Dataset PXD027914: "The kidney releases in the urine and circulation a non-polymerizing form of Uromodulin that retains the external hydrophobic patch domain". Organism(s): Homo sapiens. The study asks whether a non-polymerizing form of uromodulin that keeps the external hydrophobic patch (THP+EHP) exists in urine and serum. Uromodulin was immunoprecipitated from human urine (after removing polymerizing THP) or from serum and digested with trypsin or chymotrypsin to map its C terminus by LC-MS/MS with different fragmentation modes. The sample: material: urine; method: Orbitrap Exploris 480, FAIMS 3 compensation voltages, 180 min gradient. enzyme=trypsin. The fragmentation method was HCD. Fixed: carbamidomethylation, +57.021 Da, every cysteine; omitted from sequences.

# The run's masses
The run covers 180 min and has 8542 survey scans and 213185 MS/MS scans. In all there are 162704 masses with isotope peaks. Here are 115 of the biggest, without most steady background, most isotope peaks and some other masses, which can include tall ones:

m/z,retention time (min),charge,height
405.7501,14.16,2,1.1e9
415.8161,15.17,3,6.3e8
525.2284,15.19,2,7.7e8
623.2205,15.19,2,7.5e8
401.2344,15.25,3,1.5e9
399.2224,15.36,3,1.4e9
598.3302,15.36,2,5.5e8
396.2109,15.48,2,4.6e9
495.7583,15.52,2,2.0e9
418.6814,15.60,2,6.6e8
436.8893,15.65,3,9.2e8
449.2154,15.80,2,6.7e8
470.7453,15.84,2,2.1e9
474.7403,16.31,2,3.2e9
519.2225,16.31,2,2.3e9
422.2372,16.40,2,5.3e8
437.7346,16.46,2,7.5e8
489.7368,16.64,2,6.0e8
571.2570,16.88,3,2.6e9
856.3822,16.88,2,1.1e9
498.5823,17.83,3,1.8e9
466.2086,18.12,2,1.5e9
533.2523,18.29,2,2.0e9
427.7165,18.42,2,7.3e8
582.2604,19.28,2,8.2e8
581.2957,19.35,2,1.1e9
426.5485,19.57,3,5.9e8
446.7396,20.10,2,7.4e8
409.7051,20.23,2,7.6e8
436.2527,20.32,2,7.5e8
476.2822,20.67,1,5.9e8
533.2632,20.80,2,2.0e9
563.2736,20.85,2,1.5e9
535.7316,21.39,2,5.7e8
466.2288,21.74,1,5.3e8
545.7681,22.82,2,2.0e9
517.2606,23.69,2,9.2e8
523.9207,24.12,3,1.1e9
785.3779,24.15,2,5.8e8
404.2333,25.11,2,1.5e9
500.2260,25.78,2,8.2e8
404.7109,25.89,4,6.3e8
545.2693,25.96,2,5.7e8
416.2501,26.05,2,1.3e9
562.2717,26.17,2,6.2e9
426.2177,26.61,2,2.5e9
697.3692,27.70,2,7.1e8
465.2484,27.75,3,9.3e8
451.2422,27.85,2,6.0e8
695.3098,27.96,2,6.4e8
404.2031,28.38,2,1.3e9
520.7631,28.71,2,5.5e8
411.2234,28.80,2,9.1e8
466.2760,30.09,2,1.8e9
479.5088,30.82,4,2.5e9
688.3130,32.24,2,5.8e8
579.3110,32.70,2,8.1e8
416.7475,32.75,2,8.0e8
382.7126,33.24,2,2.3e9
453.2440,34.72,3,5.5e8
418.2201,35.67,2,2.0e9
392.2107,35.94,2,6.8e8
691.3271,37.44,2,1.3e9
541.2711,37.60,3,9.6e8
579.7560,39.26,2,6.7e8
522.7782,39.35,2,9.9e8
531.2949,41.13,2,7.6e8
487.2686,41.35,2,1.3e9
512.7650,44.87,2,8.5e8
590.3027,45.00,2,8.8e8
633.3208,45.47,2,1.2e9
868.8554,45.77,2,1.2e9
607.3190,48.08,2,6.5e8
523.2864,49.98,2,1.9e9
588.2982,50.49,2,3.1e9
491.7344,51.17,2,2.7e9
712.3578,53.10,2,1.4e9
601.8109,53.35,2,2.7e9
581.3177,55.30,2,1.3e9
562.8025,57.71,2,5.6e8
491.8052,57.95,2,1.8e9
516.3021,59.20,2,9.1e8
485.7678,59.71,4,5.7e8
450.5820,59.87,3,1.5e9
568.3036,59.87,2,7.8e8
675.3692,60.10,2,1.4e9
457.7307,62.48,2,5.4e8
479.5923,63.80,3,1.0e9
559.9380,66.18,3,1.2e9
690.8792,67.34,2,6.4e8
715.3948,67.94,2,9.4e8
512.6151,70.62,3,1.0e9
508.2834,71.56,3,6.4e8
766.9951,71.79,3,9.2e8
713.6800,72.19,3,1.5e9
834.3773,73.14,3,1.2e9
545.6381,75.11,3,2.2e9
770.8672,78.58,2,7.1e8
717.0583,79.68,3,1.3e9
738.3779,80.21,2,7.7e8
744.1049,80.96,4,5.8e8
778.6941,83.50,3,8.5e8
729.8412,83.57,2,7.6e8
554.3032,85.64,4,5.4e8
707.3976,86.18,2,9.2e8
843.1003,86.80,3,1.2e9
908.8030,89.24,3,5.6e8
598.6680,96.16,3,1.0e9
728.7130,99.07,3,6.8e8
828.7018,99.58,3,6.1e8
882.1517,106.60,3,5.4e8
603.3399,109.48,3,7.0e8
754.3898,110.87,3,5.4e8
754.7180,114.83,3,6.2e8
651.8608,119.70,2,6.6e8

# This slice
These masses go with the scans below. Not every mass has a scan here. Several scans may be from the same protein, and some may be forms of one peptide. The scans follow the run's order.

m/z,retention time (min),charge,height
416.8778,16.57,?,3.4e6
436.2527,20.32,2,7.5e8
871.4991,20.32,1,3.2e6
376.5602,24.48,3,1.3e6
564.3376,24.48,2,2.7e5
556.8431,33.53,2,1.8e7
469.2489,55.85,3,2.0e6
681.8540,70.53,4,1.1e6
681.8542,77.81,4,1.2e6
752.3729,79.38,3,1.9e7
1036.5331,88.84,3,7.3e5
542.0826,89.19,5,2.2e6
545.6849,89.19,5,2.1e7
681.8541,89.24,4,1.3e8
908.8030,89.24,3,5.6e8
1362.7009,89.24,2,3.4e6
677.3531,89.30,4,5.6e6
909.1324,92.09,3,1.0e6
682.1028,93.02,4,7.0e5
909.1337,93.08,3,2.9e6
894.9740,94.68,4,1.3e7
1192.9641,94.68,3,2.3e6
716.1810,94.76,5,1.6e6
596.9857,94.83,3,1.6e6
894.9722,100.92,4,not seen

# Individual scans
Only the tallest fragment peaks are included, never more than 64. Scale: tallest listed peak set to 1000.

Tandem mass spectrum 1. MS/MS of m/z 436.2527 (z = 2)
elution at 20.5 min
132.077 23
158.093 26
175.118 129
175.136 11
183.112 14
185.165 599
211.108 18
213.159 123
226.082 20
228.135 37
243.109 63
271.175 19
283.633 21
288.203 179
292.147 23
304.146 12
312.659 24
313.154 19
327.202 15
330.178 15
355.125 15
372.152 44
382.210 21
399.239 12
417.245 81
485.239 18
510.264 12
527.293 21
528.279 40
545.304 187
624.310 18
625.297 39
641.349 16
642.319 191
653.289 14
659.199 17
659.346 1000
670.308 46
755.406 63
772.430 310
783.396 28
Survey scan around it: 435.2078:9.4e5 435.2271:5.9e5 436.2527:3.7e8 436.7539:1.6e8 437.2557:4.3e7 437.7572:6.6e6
Peptide: VLNQELR
Confidence: firm
Annotated peaks: y5 659.346 | a2 185.165 | y6 772.430 | y5-NH3 642.319 | y4 545.304 | y2 288.203 | y1 175.118 | b2 213.159 | y3 417.245 | y6-NH3 755.406 | internal NQ 243.109 | internal NQE 372.152 | y4-NH3 528.279 | internal LN 228.135 | y1-NH3 158.093 | y4-H2O 527.293 | y2-NH3 271.175 | y5++ 330.178 | b3 327.202 | y3-H2O 399.239

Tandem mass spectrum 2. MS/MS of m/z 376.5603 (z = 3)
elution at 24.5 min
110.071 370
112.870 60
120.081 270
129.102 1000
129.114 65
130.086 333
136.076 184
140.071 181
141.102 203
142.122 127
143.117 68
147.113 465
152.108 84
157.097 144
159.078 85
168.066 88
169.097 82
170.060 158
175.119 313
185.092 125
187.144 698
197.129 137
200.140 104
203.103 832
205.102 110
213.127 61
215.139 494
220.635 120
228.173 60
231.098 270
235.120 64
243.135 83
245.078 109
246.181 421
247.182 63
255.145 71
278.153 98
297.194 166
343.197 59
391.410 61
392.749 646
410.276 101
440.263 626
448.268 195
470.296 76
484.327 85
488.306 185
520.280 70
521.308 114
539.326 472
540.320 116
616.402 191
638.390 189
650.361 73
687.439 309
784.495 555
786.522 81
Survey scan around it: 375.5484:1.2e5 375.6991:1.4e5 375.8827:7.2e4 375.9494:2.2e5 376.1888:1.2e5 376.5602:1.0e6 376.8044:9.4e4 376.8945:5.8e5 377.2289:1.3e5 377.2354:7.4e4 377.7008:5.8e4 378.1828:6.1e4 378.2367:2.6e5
Peptide: LTEPAKLEVK
Confidence: firm
Annotated peaks: y1-H2O 129.102 | a2 187.144 | y7++ 392.749 | y7 784.495 | b2 215.139 | y1 147.113 | y2 246.181 | y1-NH3 130.086 | y6 687.439 | y8-H2O++ 448.268 | y5 616.402 | internal PAKLEV 638.390 | y4 488.306 | internal PAK 297.194 | b2-H2O 197.129 | internal PAKL 410.276 | y4-H2O 470.296

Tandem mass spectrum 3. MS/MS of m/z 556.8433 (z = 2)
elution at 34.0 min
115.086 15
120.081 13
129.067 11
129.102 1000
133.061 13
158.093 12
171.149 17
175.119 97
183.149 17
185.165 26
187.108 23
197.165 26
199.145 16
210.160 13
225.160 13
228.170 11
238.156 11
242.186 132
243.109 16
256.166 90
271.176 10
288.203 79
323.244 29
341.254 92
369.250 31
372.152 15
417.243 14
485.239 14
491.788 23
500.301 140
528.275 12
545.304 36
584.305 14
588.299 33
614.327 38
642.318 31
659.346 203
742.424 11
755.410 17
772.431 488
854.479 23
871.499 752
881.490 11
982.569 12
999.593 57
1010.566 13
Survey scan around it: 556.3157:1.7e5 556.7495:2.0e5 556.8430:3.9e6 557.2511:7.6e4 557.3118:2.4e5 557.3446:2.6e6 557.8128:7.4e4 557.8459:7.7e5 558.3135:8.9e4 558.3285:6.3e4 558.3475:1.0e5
Compared with scan 1, this peptide measures about 241.18 Da heavier. Shared peaks include that scan's y1, y2, y3, y4, y5 and y6.
Peptide: IKVLNQELR
Confidence: firm
Annotated peaks: y7 871.499 | y6 772.431 | y5 659.346 | y8++ 500.301 | b2 242.186 | y1 175.119 | b3 341.254 | y2 288.203 | y8 999.593 | y4 545.304 | y5-NH3 642.318 | b3-H2O 323.244 | y7-NH3 854.479 | y8-NH3++ 491.788 | y6-NH3 755.410 | internal NQ 243.109 | internal NQE 372.152 | y3 417.243 | b2-NH3 225.160 | y1-NH3 158.093 | y4-NH3 528.275 | y8-NH3 982.569 | internal KV 228.170 | y2-NH3 271.176

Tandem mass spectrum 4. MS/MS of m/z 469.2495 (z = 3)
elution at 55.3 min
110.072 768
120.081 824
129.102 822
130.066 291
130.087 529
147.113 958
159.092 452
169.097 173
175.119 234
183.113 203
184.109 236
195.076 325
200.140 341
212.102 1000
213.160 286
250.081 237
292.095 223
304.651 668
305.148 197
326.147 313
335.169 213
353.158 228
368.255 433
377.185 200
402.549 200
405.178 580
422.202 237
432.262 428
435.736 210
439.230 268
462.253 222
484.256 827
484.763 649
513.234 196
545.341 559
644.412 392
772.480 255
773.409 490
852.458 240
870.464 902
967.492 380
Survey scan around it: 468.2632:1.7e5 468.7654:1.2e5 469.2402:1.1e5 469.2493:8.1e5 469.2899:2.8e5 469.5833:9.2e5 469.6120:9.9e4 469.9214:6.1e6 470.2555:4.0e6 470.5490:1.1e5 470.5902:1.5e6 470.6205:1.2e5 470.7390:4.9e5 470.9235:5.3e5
Peptide: NPNLPPET(-h2o)VDSLK
Confidence: tentative
Alternatives: NPNLPPE(-h2o)TVDSLK (speculative)
Annotated peaks, taking the likeliest candidate: b2 212.102 | y1 147.113 | y8 870.464 | y9++ 484.256 | y1-H2O 129.102 | y1-NH3 130.087 | y7 773.409 | y9 967.492 | b2-NH3 195.076 | b3 326.147 | b4 439.230 | y8-H2O 852.458 | b4-NH3 422.202 | a2 184.109 | y4 462.253 | y8++ 435.736 | internal T(-h2o)V 183.113

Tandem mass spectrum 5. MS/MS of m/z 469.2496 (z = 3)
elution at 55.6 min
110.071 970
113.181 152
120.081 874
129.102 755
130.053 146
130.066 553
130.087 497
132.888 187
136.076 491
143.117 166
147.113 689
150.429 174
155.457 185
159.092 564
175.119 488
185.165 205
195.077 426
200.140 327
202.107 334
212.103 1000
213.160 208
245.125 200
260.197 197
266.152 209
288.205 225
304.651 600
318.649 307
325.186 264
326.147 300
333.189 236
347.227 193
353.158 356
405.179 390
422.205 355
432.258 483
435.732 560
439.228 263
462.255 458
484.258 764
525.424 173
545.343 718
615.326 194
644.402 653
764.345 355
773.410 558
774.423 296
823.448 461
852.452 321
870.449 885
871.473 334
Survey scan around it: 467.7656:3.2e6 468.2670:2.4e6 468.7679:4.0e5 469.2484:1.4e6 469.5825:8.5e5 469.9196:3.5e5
Peptide: NPNLPPET(-h2o)VDSLK
Confidence: tentative
Alternatives: NPNLPPE(-h2o)TVDSLK (speculative)
Annotated peaks, taking the likeliest candidate: b2 212.103 | y8 870.449 | y9++ 484.258 | y1-H2O 129.102 | y1 147.113 | y8++ 435.732 | y7 773.410 | y1-NH3 130.087 | y4 462.255 | b2-NH3 195.077 | b4-NH3 422.205 | y8-H2O 852.452 | b3 326.147 | internal PNL 325.186 | b4 439.228 | y2 260.197 | b6-H2O 615.326 | y3 347.227

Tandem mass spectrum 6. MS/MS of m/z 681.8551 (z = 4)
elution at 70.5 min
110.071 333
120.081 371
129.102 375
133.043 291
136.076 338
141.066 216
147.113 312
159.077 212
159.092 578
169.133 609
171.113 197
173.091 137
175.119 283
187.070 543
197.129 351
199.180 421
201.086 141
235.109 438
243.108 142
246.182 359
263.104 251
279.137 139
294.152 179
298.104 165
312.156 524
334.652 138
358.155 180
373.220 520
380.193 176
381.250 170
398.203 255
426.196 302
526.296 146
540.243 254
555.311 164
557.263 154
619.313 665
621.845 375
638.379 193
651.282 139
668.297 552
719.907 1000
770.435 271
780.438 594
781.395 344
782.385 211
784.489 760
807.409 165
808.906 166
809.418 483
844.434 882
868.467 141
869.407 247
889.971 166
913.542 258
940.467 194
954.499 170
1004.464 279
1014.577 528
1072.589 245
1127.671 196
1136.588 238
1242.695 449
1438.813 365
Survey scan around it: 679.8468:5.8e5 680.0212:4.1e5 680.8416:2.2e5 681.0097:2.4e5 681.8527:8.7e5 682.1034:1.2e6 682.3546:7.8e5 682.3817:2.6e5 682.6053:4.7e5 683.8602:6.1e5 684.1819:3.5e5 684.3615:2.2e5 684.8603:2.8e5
Against scan 2, the neutral mass is about 1596.73 Da heavier. Shared peaks include that scan's y1, y2 and y7.
Peptide: ADGTVNQIEGEATPVN(deam)LTEPAKLEVK
Confidence: good
Annotated peaks: y13++ 719.907 | y7 784.489 | b7-H2O 668.297 | b2 187.070 | y9 1014.577 | internal PVN(deam) 312.156 | y11 1242.695 | y1-H2O 129.102 | y11++ 621.845 | y13 1438.813 | y2 246.182 | b8-H2O 781.395 | y1 147.113 | b5-H2O 426.196 | y14++ 770.435 | y8 913.542 | b6-H2O 540.243 | a2 159.077 | y10 1127.671 | y18-H2O++ 954.499 | y17-H2O++ 889.971

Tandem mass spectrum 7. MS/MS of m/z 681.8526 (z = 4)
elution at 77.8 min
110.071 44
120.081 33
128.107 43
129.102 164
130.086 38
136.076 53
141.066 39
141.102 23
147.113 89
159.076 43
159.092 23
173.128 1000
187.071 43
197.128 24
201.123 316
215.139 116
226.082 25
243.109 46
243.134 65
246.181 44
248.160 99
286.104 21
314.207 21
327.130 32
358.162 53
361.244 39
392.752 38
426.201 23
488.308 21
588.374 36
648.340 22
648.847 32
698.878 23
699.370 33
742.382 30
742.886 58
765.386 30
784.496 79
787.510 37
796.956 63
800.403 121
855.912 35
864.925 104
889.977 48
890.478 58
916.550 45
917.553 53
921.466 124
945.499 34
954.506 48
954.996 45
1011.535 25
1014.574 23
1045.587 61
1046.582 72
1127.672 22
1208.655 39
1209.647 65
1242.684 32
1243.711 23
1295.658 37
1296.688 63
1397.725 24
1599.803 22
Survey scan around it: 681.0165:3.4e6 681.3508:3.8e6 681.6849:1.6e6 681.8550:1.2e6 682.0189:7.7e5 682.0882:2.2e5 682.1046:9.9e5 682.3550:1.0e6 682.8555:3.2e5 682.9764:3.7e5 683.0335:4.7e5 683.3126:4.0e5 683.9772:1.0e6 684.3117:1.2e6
Same precursor as scan 6, but 7 min later. Recurring here: scan 6's b2, y1, y2, y7, y9, y10 and y11.
Peptide: ADGTVNQIEGEATPVN(deam)LTEPAKLEVK
Confidence: fair
Alternatives: ADGTVN(deam)QIEGEATPVNLTEPAKLEVK (speculative); ADGTVNQ(deam)IEGEATPVNLTEPAKLEVK (speculative)
Annotated peaks, taking the likeliest candidate: y1-H2O 129.102 | y1 147.113 | y7 784.496 | y15-H2O++ 796.956 | y17-NH3++ 890.478 | y17-H2O++ 889.977 | y18-H2O++ 954.506 | y18-NH3++ 954.996 | y2 246.181 | a2 159.076 | b2 187.071 | y7++ 392.752 | y1-NH3 130.086 | b4-H2O 327.130 | y11 1242.684 | b3-H2O 226.082 | y19-NH3++ 1011.535 | y9 1014.574 | b5-H2O 426.201 | y10 1127.672 | y4 488.308

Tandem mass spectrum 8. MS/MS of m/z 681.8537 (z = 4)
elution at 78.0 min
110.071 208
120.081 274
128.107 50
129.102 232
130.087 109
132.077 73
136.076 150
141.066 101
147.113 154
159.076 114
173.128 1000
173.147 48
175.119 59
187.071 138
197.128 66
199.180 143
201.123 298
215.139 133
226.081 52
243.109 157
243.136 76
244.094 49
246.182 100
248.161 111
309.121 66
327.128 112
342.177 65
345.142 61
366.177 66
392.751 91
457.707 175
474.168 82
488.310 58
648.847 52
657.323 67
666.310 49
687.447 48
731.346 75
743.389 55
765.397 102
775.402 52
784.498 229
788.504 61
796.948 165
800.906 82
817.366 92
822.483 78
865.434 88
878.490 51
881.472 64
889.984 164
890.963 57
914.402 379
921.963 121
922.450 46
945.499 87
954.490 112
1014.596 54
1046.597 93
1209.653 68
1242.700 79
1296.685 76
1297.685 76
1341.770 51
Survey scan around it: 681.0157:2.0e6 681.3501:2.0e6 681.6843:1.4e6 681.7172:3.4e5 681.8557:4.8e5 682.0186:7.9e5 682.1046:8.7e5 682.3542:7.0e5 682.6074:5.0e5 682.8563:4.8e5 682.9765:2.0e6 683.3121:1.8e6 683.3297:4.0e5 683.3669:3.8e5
The same precursor as scan 6, but 7 min later. Shared peaks include that scan's b2, y1, y2, y7, y9 and y11.
Peptide: ADGTVNQIEGEATPVN(deam)LTEPAKLEVK
Confidence: good
Annotated peaks: y1-H2O 129.102 | y7 784.498 | y15-H2O++ 796.948 | y17-H2O++ 889.984 | y1 147.113 | b2 187.071 | a2 159.076 | b4-H2O 327.128 | y1-NH3 130.087 | y2 246.182 | y7++ 392.751 | y11 1242.700 | internal VNQ 342.177 | b4 345.142 | y4 488.310 | y9 1014.596 | b3-H2O 226.081 | y12 1341.770 | b3 244.094 | y6 687.447

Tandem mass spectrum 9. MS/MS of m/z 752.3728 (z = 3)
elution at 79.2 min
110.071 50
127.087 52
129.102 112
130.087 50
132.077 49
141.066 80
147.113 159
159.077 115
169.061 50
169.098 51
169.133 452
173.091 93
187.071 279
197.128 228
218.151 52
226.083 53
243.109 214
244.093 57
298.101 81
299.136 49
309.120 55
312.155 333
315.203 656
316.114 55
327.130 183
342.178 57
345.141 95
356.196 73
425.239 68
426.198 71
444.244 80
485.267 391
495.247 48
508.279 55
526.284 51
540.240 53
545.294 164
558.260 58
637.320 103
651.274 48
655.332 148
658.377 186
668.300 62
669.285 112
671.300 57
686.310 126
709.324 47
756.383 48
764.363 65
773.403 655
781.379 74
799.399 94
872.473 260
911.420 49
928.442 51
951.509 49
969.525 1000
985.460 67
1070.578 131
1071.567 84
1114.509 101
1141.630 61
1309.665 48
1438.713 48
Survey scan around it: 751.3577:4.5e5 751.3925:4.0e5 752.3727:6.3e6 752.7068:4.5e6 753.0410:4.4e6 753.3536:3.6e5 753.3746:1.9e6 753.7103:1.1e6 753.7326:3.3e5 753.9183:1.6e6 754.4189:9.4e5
Relative to scan 8, this peptide measures about 469.29 Da lighter. Shared peaks include scan 8's b2, b3, b4 and y1. Shifted by that mass: that scan's y6 to 218.151 (y2 here), y7 to 315.203 (y3 here), y9 to 545.294 (y5 here), y11 to 773.403 (y7 here), y12 to 872.473 (y8 here).
Peptide: ADGTVNQIEGEATPVN(deam)LTEPAK
Confidence: firm
Annotated peaks: y9 969.525 | y3 315.203 | y7 773.403 | internal PV-CO 169.133 | y9++ 485.267 | internal PVN(deam) 312.155 | b2 187.071 | y8 872.473 | internal PV 197.128 | internal NQ 243.109 | y6 658.377 | b4-H2O 327.130 | y5 545.294 | y1 147.113 | y13-H2O++ 655.332 | y10 1070.578 | b7 686.310 | a2 159.077 | y1-H2O 129.102 | b7-NH3 669.285 | b11 1114.509 | b4 345.141 | b8 799.399 | internal AT 173.091 | internal EGE-H2O 298.101 | y4 444.244 | b8-H2O 781.379 | internal NQI 356.196 | b5-H2O 426.198 | internal PVN(deam)L 425.239 | b10 985.460 | b7-H2O 668.300 | b6 558.260 | internal VNQ 342.178 | b3 244.093 | internal EGE 316.114 | b6-H2O 540.240 | b3-H2O 226.083 | y2 218.151 | internal PA 169.098 | internal PVN(deam)LT 526.284 | b9 928.442 | y1-NH3 130.087 | b2-H2O 169.061 | b9-NH3 911.420 | y9-H2O 951.509 | y14-H2O 1438.713 | y13-H2O 1309.665 | y7-NH3 756.383

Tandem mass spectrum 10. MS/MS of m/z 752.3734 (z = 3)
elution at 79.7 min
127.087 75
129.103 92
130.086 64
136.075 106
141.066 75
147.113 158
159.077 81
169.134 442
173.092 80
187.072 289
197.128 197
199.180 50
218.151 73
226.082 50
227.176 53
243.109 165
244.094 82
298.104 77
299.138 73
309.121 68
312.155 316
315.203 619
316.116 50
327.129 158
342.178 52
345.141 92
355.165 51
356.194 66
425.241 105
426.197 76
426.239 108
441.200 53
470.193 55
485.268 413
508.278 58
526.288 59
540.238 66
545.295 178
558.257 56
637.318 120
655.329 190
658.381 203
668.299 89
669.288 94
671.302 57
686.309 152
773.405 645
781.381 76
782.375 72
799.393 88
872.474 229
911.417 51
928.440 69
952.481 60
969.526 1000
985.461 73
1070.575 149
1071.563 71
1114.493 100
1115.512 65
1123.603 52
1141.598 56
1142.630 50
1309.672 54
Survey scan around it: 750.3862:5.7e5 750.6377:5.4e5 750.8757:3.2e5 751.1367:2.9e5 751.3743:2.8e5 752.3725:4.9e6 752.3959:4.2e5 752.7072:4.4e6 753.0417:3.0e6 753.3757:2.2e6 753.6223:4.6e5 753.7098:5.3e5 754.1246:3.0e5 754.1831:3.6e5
The same precursor as scan 9. Shared peaks include that scan's y3, y5, y6, y7, y8, y9, y9++ and y10.
Peptide: ADGTVNQIEGEATPVN(deam)LTEPAK
Confidence: firm
Annotated peaks: y9 969.526 | y7 773.405 | y3 315.203 | internal PV-CO 169.134 | y9++ 485.268 | internal PVN(deam) 312.155 | b2 187.072 | y8 872.474 | y6 658.381 | internal PV 197.128 | y13-H2O++ 655.329 | y5 545.295 | internal NQ 243.109 | b4-H2O 327.129 | y1 147.113 | b7 686.309 | y10 1070.575 | y4-H2O 426.239 | internal PVN(deam)L 425.241 | b11 1114.493 | b7-NH3 669.288 | y1-H2O 129.103 | b4 345.141 | b7-H2O 668.299 | b8 799.393 | b3 244.094 | a2 159.077 | internal AT 173.092 | internal EGE-H2O 298.104 | b8-H2O 781.381 | b5-H2O 426.197 | y2 218.151 | b10 985.461 | b8-NH3 782.375 | b9 928.440 | internal NQI 356.194 | b6-H2O 540.238 | y1-NH3 130.086 | internal PVN(deam)LT 526.288 | b6 558.257 | y13-H2O 1309.672 | y11-H2O 1123.603 | internal VNQ 342.178 | b9-NH3 911.417 | internal EGE 316.116 | b3-H2O 226.082

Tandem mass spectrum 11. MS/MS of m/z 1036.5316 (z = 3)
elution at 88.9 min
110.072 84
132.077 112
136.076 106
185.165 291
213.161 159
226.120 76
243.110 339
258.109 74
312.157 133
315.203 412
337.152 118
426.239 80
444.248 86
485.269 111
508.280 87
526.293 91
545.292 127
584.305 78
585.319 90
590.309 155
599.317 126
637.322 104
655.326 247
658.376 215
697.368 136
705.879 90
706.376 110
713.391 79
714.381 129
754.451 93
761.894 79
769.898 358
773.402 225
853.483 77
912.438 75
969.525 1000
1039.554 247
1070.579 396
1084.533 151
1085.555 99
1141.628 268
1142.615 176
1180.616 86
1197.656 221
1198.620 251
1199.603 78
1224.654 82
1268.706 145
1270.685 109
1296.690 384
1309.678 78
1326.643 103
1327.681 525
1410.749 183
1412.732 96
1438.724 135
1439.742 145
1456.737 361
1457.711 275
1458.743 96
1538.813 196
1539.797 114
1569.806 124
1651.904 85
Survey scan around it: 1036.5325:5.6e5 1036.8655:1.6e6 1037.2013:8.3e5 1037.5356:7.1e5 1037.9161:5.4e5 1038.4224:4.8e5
Against scan 10, the neutral mass is about 852.47 Da heavier. Shared peaks include scan 10's y3, y5, y6, y7, y9, y9++ and y10. Moved by the same mass: scan 10's b2 to 1039.554 (b9 here), b6 to 1410.749 (b13 here), b7 to 1538.813 (b14 here).
Peptide: VLNQELRADGTVNQIEGEATPVN(deam)LTEPAK
Confidence: firm
Annotated peaks: y9 969.525 | y13 1327.681 | y3 315.203 | y10 1070.579 | b12 1296.690 | y14 1456.737 | b14++ 769.898 | internal NQ 243.110 | a2 185.165 | y11 1141.628 | y13-H2O++ 655.326 | b9 1039.554 | y7 773.402 | y6 658.376 | b14 1538.813 | b13 1410.749 | b2 213.161 | b11-H2O++ 590.309 | a12 1268.706 | b13-NH3++ 697.368 | y14-H2O 1438.724 | internal PVN(deam) 312.157 | y5 545.292 | b11++ 599.317 | y15 1569.806 | y9++ 485.269 | b13++ iso1 706.376 | b13++ 705.879 | y4 444.248 | b11-NH3 1180.616 | b15 1651.904 | y4-H2O 426.239 | b5 584.305 | y13-H2O 1309.678 | b7 853.483 | internal QE 258.109

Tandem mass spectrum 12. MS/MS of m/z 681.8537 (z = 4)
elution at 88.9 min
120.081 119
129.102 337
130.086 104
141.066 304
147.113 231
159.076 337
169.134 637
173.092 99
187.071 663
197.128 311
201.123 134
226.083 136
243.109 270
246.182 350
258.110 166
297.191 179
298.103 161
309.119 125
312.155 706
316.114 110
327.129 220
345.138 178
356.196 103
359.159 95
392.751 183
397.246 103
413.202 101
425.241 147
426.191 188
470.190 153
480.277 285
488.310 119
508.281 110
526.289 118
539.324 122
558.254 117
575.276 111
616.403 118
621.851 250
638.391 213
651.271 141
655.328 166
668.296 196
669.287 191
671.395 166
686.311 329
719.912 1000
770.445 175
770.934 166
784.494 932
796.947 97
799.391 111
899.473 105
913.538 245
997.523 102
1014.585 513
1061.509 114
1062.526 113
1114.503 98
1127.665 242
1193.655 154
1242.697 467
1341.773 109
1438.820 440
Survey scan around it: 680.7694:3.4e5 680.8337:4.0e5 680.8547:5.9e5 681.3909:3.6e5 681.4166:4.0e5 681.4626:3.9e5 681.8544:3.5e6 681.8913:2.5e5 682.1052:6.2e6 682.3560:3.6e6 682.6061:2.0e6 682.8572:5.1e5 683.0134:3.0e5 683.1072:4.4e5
The same precursor as scan 8, but 11 min later. Shared peaks include scan 8's y1, y2, y4, y7, y7++, y9, y11 and y12.
Peptide: ADGTVNQIEGEATPVN(deam)LTEPAKLEVK
Confidence: firm
Annotated peaks: y13++ 719.912 | y7 784.494 | internal PVN(deam) 312.155 | b2 187.071 | internal PV-CO 169.134 | y9 1014.585 | y11 1242.697 | y13 1438.820 | y2 246.182 | y1-H2O 129.102 | a2 159.076 | b7 686.311 | internal PV 197.128 | y13+++ 480.277 | internal NQ 243.109 | y11++ 621.851 | y8 913.538 | y10 1127.665 | y1 147.113 | b4-H2O 327.129 | internal PAKLEV 638.391 | b7-H2O 668.296 | b7-NH3 669.287 | y7++ 392.751 | internal PAK 297.191 | b4 345.138 | internal PVN(deam)LTE 655.328 | internal GEA 258.110 | internal EGE-H2O 298.103 | internal PVN(deam)L 425.241 | b3-H2O 226.083 | internal TV 201.123 | y4 488.310 | y5 616.403 | internal PVN(deam)LT 526.289 | b6 558.254 | b8 799.391 | internal EGE 316.114 | y12 1341.773 | y1-NH3 130.086 | internal NQI 356.196 | internal TPVN(deam) 413.202 | internal AT 173.092 | b11 1114.503 | y15-H2O++ 796.947 | internal GEAT 359.159

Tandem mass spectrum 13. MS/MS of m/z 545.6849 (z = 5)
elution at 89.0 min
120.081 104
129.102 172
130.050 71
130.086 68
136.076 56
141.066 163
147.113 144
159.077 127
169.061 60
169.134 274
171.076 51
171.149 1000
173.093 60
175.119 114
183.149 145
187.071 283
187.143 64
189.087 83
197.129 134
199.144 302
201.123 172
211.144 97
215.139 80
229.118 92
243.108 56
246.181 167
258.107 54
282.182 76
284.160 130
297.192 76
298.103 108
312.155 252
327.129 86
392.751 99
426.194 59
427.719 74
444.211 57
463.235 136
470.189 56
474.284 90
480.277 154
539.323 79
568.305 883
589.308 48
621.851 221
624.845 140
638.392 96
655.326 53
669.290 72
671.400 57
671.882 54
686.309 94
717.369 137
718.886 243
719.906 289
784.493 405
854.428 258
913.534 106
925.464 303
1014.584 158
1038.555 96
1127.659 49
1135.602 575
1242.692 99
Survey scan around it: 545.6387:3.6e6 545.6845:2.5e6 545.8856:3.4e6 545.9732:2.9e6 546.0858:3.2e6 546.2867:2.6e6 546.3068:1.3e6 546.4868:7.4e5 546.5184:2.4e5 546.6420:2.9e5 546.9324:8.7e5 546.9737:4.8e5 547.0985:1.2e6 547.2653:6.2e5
Same neutral mass as scan 8, at another charge, but 11 min later. Recurring here: scan 8's b2, y1, y2, y7, y7++, y9 and y11.
Peptide: ADGTVNQIEGEATPVN(deam)LTEPAKLEVK
Confidence: good
Annotated peaks: y7 784.493 | y13++ 719.906 | b2 187.071 | internal PVN(deam) 312.155 | y11++ 621.851 | y1-H2O 129.102 | y2 246.181 | y9 1014.584 | y13+++ 480.277 | y1 147.113 | a2 159.077 | y8 913.534 | y7++ 392.751 | y11 1242.692 | b7 686.309 | b4-H2O 327.129 | internal PAK 297.192 | b7-NH3 669.290 | y1-NH3 130.086 | b2-H2O 169.061 | b5-H2O 426.194 | b5 444.211 | internal GEA 258.107 | internal PVN(deam)LTE 655.326 | y10 1127.659

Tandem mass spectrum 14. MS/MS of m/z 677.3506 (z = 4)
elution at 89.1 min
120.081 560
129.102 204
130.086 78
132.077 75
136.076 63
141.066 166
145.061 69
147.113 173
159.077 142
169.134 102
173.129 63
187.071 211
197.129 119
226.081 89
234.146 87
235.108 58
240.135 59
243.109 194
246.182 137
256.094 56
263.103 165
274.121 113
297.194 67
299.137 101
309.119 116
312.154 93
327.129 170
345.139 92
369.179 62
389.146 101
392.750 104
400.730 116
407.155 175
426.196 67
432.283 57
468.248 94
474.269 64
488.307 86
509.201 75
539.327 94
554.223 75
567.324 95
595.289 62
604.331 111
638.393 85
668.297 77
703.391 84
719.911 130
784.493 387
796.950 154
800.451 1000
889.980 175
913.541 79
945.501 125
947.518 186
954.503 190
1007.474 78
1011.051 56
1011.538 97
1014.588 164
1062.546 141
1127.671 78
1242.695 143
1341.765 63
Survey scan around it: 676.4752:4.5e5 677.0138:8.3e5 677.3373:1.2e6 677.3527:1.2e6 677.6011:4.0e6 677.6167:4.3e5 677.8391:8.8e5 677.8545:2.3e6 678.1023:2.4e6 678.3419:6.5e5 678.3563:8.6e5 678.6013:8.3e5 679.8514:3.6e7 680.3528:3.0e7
Compared with scan 8, the neutral mass is about 18.01 Da lighter. Shared peaks include that scan's b2, b4, y1, y2, y4, y7, y7++ and y9.
Peptide: ADGTVNQIEGEATPVN(-nh3)LTEPAKLEVK
Confidence: fair
Annotated peaks: y7 784.493 | b2 187.071 | y1-H2O 129.102 | y18++ 954.503 | y17++ 889.980 | y1 147.113 | b4-H2O 327.129 | y9 1014.588 | y15++ 796.950 | a2 159.077 | y2 246.182 | y18-H2O++ 945.501 | y11-NH3++ 604.331 | y7++ 392.750 | internal N(-nh3)LT 312.154 | b4 345.139 | b3-H2O 226.081 | y4 488.307 | y8 913.541 | y1-NH3 130.086 | y10 1127.671 | b7-H2O 668.297 | b5-H2O 426.196 | internal PAK 297.194 | y13+++ 474.269 | y19++ 1011.051

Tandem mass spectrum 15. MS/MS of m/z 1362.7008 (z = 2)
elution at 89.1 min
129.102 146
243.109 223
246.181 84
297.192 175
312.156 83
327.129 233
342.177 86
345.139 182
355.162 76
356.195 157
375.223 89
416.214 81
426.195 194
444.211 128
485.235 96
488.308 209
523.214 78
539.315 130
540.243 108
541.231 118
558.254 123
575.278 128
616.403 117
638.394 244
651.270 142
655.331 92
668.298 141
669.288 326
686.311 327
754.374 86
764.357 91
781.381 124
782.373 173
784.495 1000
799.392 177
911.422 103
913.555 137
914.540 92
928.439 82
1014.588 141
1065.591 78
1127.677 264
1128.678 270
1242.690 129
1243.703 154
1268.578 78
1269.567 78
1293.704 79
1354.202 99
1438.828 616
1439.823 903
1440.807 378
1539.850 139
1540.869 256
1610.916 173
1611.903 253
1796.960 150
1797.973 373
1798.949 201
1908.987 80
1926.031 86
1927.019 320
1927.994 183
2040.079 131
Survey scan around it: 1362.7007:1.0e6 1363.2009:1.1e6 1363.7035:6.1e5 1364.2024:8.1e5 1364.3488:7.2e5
Same neutral mass as scan 13, in a different charge state and at about the same time. Recurring here: that scan's b5, b7, y2, y7, y9, y10 and y11.
Peptide: ADGTVNQIEGEATPVN(deam)LTEPAKLEVK
Confidence: firm
Annotated peaks: y7 784.495 | y13 iso1 1439.823 | y13 1438.828 | b7 686.311 | b7-NH3 669.288 | y10 iso1 1128.678 | y10 1127.677 | b4-H2O 327.129 | internal NQ 243.109 | y4 488.308 | b5-H2O 426.195 | b4 345.139 | b8 799.392 | internal PAK 297.192 | b8-NH3 782.373 | y15 1610.916 | internal NQI 356.195 | y11 iso1 1243.703 | y17 1796.960 | y1-H2O 129.102 | y9 1014.588 | b7-H2O 668.298 | y14 1539.850 | internal PAKLE 539.315 | y11 1242.690 | b5 444.211 | b8-H2O 781.381 | b6 558.254 | b6-NH3 541.231 | y5 616.403 | b6-H2O 540.243 | b9-NH3 911.422 | precursor-NH3++ 1354.202 | internal NQIE 485.235 | internal PVN(deam)LTE 655.331 | y3 375.223 | y18 1926.031 | internal VNQ 342.177 | y2 246.181 | internal PVN(deam) 312.156 | b9 928.439 | a5 416.214 | y18-NH3 1908.987 | b13-NH3 1269.567 | b13-H2O 1268.578

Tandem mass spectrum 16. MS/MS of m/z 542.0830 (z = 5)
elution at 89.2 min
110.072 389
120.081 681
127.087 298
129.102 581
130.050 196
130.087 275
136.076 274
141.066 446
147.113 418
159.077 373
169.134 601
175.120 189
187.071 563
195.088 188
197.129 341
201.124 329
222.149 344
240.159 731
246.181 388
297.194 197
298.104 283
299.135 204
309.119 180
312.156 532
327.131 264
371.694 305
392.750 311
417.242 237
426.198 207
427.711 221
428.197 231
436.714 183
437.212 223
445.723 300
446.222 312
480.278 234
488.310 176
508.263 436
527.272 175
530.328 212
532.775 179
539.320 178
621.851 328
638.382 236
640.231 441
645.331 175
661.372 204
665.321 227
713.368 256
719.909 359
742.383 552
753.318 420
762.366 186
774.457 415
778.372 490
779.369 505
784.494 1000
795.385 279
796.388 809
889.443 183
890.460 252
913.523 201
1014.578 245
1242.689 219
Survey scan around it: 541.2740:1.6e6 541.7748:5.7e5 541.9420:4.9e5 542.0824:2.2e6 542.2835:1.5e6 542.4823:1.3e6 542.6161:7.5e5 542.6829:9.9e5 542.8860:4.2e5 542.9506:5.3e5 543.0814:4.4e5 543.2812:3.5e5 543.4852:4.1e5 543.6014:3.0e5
Peptide: ADGTVNQIEGEATPVN(-nh3)LTEPAKLEVK
Confidence: speculative
Alternatives: ADGTVN(-nh3)QIEGEATPVNLTEPAKLEVK (speculative); ADGTVNQ(-nh3)IEGEATPVNLTEPAKLEVK (speculative)
Annotated peaks, taking the likeliest candidate: y7 784.494 | y1-H2O 129.102 | b2 187.071 | internal N(-nh3)LT 312.156 | y1 147.113 | y2 246.181 | a2 159.077 | y7++ 392.750 | y1-NH3 130.087 | b4-H2O 327.131 | y9 1014.578 | internal PAKLEV 638.382 | b5-H2O 426.198 | internal PAK 297.194 | internal PAKLE 539.320 | y4 488.310

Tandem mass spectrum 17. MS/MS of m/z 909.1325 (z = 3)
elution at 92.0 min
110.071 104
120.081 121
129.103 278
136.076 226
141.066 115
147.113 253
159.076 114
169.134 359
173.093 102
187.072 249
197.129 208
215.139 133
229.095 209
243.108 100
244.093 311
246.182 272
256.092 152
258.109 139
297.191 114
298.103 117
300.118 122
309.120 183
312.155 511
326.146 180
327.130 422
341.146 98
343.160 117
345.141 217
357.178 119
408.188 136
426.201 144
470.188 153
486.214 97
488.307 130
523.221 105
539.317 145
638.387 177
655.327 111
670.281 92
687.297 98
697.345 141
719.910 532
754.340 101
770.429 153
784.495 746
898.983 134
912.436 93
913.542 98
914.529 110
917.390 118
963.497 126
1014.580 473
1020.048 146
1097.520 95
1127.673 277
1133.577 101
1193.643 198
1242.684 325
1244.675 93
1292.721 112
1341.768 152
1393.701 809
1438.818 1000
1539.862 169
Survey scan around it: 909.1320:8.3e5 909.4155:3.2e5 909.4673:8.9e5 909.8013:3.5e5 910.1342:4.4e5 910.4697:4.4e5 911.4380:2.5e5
Relative to scan 6, this peptide measures about 0.98 Da heavier. Recurring here: that scan's y7, y8, y9, y10, y11, y13, y13++ and y14++.
Peptide: ADGTVN(deam)QIEGEATPVN(deam)LTEPAKLEVK
Confidence: fair
Alternatives: ADGTVNQ(deam)IEGEATPVN(deam)LTEPAKLEVK (speculative)
Annotated peaks, taking the likeliest candidate: y13 1438.818 | y7 784.495 | y13++ 719.910 | internal PVN(deam) 312.155 | y9 1014.580 | b4-H2O 327.130 | internal PV-CO 169.134 | y11 1242.684 | b3 244.093 | y1-H2O 129.103 | y10 1127.673 | y2 246.182 | y1 147.113 | b2 187.072 | b4 345.141 | internal PV 197.129 | internal PAKLEV 638.387 | y14 1539.862 | y14++ 770.429 | y12 1341.768 | y19++ 1020.048 | internal PAKLE 539.317 | b5-H2O 426.201 | internal GEA 258.109 | y17++ 898.983 | internal LT 215.139 | y4 488.307 | y18++ 963.497 | internal N(deam)QI 357.178 | internal VN(deam)Q 343.160 | a2 159.076 | internal PAK 297.191 | internal PVN(deam)LTE 655.327 | internal AT 173.093 | b7 687.297 | y8 913.542

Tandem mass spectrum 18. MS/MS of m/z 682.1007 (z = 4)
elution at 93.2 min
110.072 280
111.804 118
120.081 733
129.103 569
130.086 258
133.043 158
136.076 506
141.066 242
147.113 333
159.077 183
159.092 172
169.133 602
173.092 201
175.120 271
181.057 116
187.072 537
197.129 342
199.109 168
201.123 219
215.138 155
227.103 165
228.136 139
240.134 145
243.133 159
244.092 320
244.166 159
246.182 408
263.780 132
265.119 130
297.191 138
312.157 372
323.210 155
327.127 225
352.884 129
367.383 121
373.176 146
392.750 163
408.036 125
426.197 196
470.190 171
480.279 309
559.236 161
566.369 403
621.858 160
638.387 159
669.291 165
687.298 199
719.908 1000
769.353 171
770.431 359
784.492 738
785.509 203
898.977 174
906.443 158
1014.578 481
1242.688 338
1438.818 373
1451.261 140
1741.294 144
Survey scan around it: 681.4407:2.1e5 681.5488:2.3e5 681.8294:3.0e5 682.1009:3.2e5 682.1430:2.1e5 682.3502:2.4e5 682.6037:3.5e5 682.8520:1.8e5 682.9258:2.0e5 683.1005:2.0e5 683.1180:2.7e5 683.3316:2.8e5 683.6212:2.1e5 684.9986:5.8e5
Compared with scan 6, the neutral mass is about 0.98 Da heavier. The peaks in common include scan 6's y2, y7, y9, y11, y11++, y13, y13++ and y14++.
Peptide: ADGTVN(deam)QIEGEATPVN(deam)LTEPAKLEVK
Confidence: good
Annotated peaks: y13++ 719.908 | y7 784.492 | internal PV-CO 169.133 | y1-H2O 129.103 | b2 187.072 | y9 1014.578 | y2 246.182 | y13 1438.818 | internal PVN(deam) 312.157 | y14++ 770.431 | internal PV 197.129 | y11 1242.688 | y1 147.113 | b3 244.092 | y13+++ 480.279 | y1-NH3 130.086 | b4-H2O 327.127 | internal TV 201.123 | internal AT 173.092 | b7 687.298 | b5-H2O 426.197 | a2 159.077 | y17++ 898.977 | internal TP 199.109 | b7-H2O 669.291 | internal EP 227.103 | y7++ 392.750 | b6 559.236 | y11++ 621.858 | internal PAKLEV 638.387 | internal IE 243.133 | internal LT 215.138 | internal PAK 297.191

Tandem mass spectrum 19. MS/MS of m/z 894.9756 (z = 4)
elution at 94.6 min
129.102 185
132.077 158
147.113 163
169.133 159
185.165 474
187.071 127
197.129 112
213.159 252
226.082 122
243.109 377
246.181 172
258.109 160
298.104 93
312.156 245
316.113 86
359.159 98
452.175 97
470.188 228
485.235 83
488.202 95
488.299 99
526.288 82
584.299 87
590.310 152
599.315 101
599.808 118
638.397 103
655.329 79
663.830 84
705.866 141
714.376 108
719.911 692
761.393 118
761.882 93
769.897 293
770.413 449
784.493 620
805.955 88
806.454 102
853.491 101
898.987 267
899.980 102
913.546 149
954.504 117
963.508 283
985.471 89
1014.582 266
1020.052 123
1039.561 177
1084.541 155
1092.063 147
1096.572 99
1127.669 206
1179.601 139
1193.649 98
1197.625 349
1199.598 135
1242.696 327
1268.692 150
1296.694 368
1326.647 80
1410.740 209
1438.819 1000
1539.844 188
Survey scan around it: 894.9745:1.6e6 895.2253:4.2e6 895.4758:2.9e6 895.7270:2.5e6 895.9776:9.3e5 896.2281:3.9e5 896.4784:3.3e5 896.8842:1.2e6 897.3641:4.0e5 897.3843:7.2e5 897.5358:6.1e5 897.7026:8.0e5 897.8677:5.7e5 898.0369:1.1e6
Relative to scan 11, the neutral mass is about 469.30 Da heavier. The peaks in common include that scan's b5, b7, b9, b11++, b12, b13, b13++ and b14++. Shifted by that mass: that scan's y3 to 784.493 (y7 here), y4 to 913.546 (y8 here), y5 to 1014.582 (y9 here), y6 to 1127.669 (y10 here), y7 to 1242.696 (y11 here).
Peptide: VLNQELRADGTVNQIEGEATPVN(deam)LTEPAKLEVK
Confidence: firm
Annotated peaks: y13 1438.819 | y13++ 719.911 | y7 784.493 | a2 185.165 | internal NQ 243.109 | b12 1296.694 | b11 1197.625 | y11 1242.696 | b14++ 769.897 | y18++ 963.508 | y17++ 898.987 | y9 1014.582 | b2 213.159 | internal PVN(deam) 312.156 | b13 1410.740 | y10 1127.669 | y1-H2O 129.102 | b9 1039.561 | y2 246.181 | y1 147.113 | internal QE 258.109 | internal PV-CO 169.133 | b11-H2O++ 590.310 | a12 1268.692 | y8 913.546 | b13++ 705.866 | b11-H2O 1179.601 | internal AD 187.071 | y19++ 1020.052 | b14-NH3++ 761.393 | y18-H2O++ 954.504 | internal PV 197.129 | y15++ iso1 806.454 | b11++ 599.315 | b7 853.491 | b10 1096.572 | internal GEAT 359.159 | internal EGE-H2O 298.104 | y15++ 805.955 | b5 584.299 | internal EGE 316.113 | internal LNQE 485.235 | internal PVN(deam)LT 526.288 | internal PVN(deam)LTE 655.329

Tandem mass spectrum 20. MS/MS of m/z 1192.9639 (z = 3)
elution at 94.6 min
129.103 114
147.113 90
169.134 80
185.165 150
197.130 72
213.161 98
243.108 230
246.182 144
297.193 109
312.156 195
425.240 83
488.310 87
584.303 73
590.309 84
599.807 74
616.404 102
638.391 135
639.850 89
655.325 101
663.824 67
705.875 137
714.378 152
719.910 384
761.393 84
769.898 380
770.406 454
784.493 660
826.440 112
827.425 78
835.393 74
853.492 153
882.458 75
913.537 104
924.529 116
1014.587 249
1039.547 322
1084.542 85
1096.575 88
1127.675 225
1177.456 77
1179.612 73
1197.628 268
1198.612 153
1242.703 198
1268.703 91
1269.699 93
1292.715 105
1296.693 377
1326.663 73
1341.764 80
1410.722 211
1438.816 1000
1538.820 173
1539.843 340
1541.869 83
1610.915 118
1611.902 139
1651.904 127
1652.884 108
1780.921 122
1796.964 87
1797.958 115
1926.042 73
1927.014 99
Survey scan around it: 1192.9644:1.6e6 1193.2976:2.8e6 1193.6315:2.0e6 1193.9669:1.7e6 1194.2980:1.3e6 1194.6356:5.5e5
Same neutral mass as scan 19, in a different charge state and at about the same time. Shared peaks include that scan's y2, y7, y8, y9, y10, y11, y13 and y13++.
Peptide: VLNQELRADGTVNQIEGEATPVN(deam)LTEPAKLEVK
Confidence: firm
Annotated peaks: y13 1438.816 | y7 784.493 | b14++ iso1 770.406 | y13++ 719.910 | b14++ 769.898 | b12 1296.693 | y14 1539.843 | b9 1039.547 | b11 1197.628 | y9 1014.587 | internal NQ 243.108 | y10 1127.675 | b13 1410.722 | y11 1242.703 | internal PVN(deam) 312.156 | b14 1538.820 | b7 853.492 | a2 185.165 | y2 246.182 | b13++ 705.875 | internal PAKLEV 638.391 | b15 1651.904 | b16 1780.921 | y15 1610.915 | b8 924.529 | y17 iso1 1797.958 | y1-H2O 129.103 | b15++ 826.440 | internal PAK 297.193 | y8 913.537 | y5 616.404 | b2 213.161 | a12 iso1 1269.699 | a12 1268.703 | y1 147.113 | b12-H2O++ 639.850 | b10 1096.575 | y17 1796.964 | y4 488.310 | b11-H2O++ 590.309 | b14-NH3++ 761.393 | internal PVN(deam)L 425.240 | y12 1341.764 | internal PV-CO 169.134 | b16-NH3++ 882.458 | y18 1926.042 | b5 584.303 | b11-H2O 1179.612 | internal PV 197.130

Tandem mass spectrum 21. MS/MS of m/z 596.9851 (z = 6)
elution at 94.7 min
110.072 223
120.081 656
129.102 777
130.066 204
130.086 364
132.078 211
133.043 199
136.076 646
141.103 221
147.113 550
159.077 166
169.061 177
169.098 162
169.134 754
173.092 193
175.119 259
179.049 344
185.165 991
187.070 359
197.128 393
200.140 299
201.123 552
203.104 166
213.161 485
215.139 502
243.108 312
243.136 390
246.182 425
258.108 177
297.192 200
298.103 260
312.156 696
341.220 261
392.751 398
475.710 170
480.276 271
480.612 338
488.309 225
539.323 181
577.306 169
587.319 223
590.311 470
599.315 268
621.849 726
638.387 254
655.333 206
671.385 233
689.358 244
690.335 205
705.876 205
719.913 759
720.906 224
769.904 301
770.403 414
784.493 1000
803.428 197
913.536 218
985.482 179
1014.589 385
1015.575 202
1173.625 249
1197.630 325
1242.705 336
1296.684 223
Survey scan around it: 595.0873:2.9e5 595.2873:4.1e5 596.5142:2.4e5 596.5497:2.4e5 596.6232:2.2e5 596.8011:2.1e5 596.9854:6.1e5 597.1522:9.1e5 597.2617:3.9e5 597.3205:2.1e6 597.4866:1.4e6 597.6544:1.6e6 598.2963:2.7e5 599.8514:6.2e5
The same neutral mass as scan 20, in a different charge state and at about the same time. Recurring here: scan 20's y1, y2, y4, y7, y8, y9, y11 and y13++.
Peptide: VLNQELRADGTVNQIEGEATPVN(deam)LTEPAKLEVK
Confidence: good
Annotated peaks: y7 784.493 | a2 185.165 | y1-H2O 129.102 | y13++ 719.913 | internal PV-CO 169.134 | y11++ 621.849 | internal PVN(deam) 312.156 | internal TV 201.123 | y1 147.113 | internal LT 215.139 | b2 213.161 | b11-H2O++ 590.311 | y2 246.182 | b14++ iso1 770.403 | y7++ 392.751 | internal PV 197.128 | internal EL 243.136 | y9 1014.589 | y1-NH3 130.086 | internal AD 187.070 | y13+++ iso1 480.612 | y11 1242.705 | b11 1197.630 | internal NQ 243.108 | b14++ 769.904 | internal AK 200.140 | y13+++ 480.276 | b11++ 599.315 | internal PAKLEV 638.387 | y12++ 671.385 | y4 488.309 | b12 1296.684 | internal PA-CO 141.103 | y8 913.536 | internal PVN(deam)LTE 655.333 | b13++ 705.876 | internal PAK 297.192 | internal AT 173.092 | internal PAKLE 539.323 | internal QE 258.108 | internal GT 159.077 | internal PA 169.098

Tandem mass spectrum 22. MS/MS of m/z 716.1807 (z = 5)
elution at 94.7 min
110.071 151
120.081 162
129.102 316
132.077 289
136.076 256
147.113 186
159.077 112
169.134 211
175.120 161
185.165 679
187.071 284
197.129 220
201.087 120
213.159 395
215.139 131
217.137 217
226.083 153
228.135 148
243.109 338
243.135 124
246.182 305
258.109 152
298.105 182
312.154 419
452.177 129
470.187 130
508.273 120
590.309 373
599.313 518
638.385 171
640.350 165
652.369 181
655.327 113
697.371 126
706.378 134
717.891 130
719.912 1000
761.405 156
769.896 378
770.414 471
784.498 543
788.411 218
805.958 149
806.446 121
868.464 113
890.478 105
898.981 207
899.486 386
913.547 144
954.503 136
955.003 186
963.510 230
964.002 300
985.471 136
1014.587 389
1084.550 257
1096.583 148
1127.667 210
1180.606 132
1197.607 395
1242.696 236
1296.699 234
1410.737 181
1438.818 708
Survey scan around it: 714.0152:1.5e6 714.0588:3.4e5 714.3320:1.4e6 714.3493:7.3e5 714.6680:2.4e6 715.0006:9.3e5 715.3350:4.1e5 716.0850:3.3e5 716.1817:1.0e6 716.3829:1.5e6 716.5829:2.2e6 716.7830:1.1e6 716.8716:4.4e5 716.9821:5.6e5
The same neutral mass as scan 21, in a different charge state and at about the same time. The peaks in common include that scan's b14++, y1, y2, y7, y8, y9, y11 and y13++.
Peptide: VLNQELRADGTVNQIEGEATPVN(deam)LTEPAKLEVK
Confidence: firm
Annotated peaks: y13++ 719.912 | y13 1438.818 | a2 185.165 | y7 784.498 | b11++ 599.313 | internal PVN(deam) 312.154 | b2 213.159 | b11 1197.607 | y9 1014.587 | y17++ iso1 899.486 | b14++ 769.896 | b11-H2O++ 590.309 | internal NQ 243.109 | y1-H2O 129.102 | y2 246.182 | internal AD 187.071 | y11 1242.696 | b12 1296.699 | y18++ 963.510 | internal PV 197.129 | internal PV-CO 169.134 | y10 1127.667 | y17++ 898.981 | y1 147.113 | y18-NH3++ 955.003 | b13 1410.737 | internal PAKLEV 638.385 | internal QE 258.109 | y15++ 805.958 | b10 1096.583 | internal LN 228.135 | y8 913.547 | y18-H2O++ 954.503 | b11-NH3 1180.606 | internal LT 215.139 | b13-NH3++ 697.371 | internal EL 243.135 | internal EA 201.087 | internal PVN(deam)LTE 655.327 | internal GT 159.077 | y17-NH3++ 890.478

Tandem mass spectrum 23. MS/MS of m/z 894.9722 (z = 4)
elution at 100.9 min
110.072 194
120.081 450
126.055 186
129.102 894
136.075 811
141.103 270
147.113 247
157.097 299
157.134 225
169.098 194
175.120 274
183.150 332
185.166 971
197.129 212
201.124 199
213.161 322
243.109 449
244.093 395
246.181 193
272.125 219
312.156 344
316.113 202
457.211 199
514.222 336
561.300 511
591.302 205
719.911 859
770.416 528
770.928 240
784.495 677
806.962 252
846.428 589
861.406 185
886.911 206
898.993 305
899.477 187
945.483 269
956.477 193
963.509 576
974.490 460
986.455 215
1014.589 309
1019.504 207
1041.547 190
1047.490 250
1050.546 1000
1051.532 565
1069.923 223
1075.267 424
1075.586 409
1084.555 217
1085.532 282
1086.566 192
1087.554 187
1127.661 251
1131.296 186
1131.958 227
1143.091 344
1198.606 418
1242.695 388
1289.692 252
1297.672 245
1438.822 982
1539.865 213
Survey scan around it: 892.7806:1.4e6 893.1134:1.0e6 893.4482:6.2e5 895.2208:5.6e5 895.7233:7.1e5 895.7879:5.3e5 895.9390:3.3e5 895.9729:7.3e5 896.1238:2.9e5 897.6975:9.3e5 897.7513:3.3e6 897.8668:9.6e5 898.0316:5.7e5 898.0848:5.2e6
The same neutral mass as scan 21, at another charge, but 6 min later. The peaks in common include that scan's b2, y1, y2, y7, y9, y11 and y13++.
Peptide: VLNQELRADGTVNQIEGEATPVN(deam)LTEPAKLEVK
Confidence: good
Annotated peaks: y13 1438.822 | a2 185.166 | y1-H2O 129.102 | y13++ 719.911 | y7 784.495 | y18++ 963.509 | internal ADG 244.093 | y11 1242.695 | internal PVN(deam) 312.156 | b2 213.161 | y9 1014.589 | y17++ 898.993 | y10 1127.661 | y1 147.113 | y14 1539.865 | b19++ 1019.504 | internal EGE 316.113 | y2 246.181 | y29+++ 1041.547

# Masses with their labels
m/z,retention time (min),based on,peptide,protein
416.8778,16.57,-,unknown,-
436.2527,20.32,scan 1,VLNQELR,APOD
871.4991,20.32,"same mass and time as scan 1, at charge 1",VLNQELR,APOD
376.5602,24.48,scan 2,LTEPAKLEVK,APOD
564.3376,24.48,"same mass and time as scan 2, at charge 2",LTEPAKLEVK,APOD
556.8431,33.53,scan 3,IKVLNQELR,APOD
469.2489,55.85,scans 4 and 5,NPNLPPET(-h2o)VDSLK (site uncertain),APOD
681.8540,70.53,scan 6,ADGTVNQIEGEATPVN(deam)LTEPAKLEVK,APOD
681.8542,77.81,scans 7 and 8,ADGTVNQIEGEATPVN(deam)LTEPAKLEVK,APOD
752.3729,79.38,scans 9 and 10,ADGTVNQIEGEATPVN(deam)LTEPAK,APOD
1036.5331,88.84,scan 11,VLNQELRADGTVNQIEGEATPVN(deam)LTEPAK,APOD
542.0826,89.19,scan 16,ADGTVNQIEGEATPVN(-nh3)LTEPAKLEVK (only a guess),"APOD, if the peptide is right"
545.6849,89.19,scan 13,ADGTVNQIEGEATPVN(deam)LTEPAKLEVK,APOD
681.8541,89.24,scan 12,ADGTVNQIEGEATPVN(deam)LTEPAKLEVK,APOD
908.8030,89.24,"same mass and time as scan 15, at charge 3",ADGTVNQIEGEATPVN(deam)LTEPAKLEVK,APOD
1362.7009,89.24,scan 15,ADGTVNQIEGEATPVN(deam)LTEPAKLEVK,APOD
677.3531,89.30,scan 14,ADGTVNQIEGEATPVN(-nh3)LTEPAKLEVK (uncertain),"APOD, if the peptide is right"
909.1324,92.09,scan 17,ADGTVN(deam)QIEGEATPVN(deam)LTEPAKLEVK (site uncertain),APOD
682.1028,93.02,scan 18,ADGTVN(deam)QIEGEATPVN(deam)LTEPAKLEVK,APOD
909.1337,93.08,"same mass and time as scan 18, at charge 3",ADGTVN(deam)QIEGEATPVN(deam)LTEPAKLEVK,APOD
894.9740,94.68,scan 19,VLNQELRADGTVNQIEGEATPVN(deam)LTEPAKLEVK,APOD
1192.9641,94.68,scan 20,VLNQELRADGTVNQIEGEATPVN(deam)LTEPAKLEVK,APOD
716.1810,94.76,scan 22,VLNQELRADGTVNQIEGEATPVN(deam)LTEPAKLEVK,APOD
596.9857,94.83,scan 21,VLNQELRADGTVNQIEGEATPVN(deam)LTEPAKLEVK,APOD
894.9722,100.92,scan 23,VLNQELRADGTVNQIEGEATPVN(deam)LTEPAKLEVK,APOD

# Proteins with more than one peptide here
- Scans 1, 2, 3, 4, 5, 6, 7, 8, 9, 10, 11, 12, 13, 15, 17, 18, 19, 20, 21, 22 and 23: 8 peptides of Apolipoprotein D (APOD, P05090). These scans cover residues 74-108 and 152-164 of its 189 residues. Scans 14 and 16 may belong here too.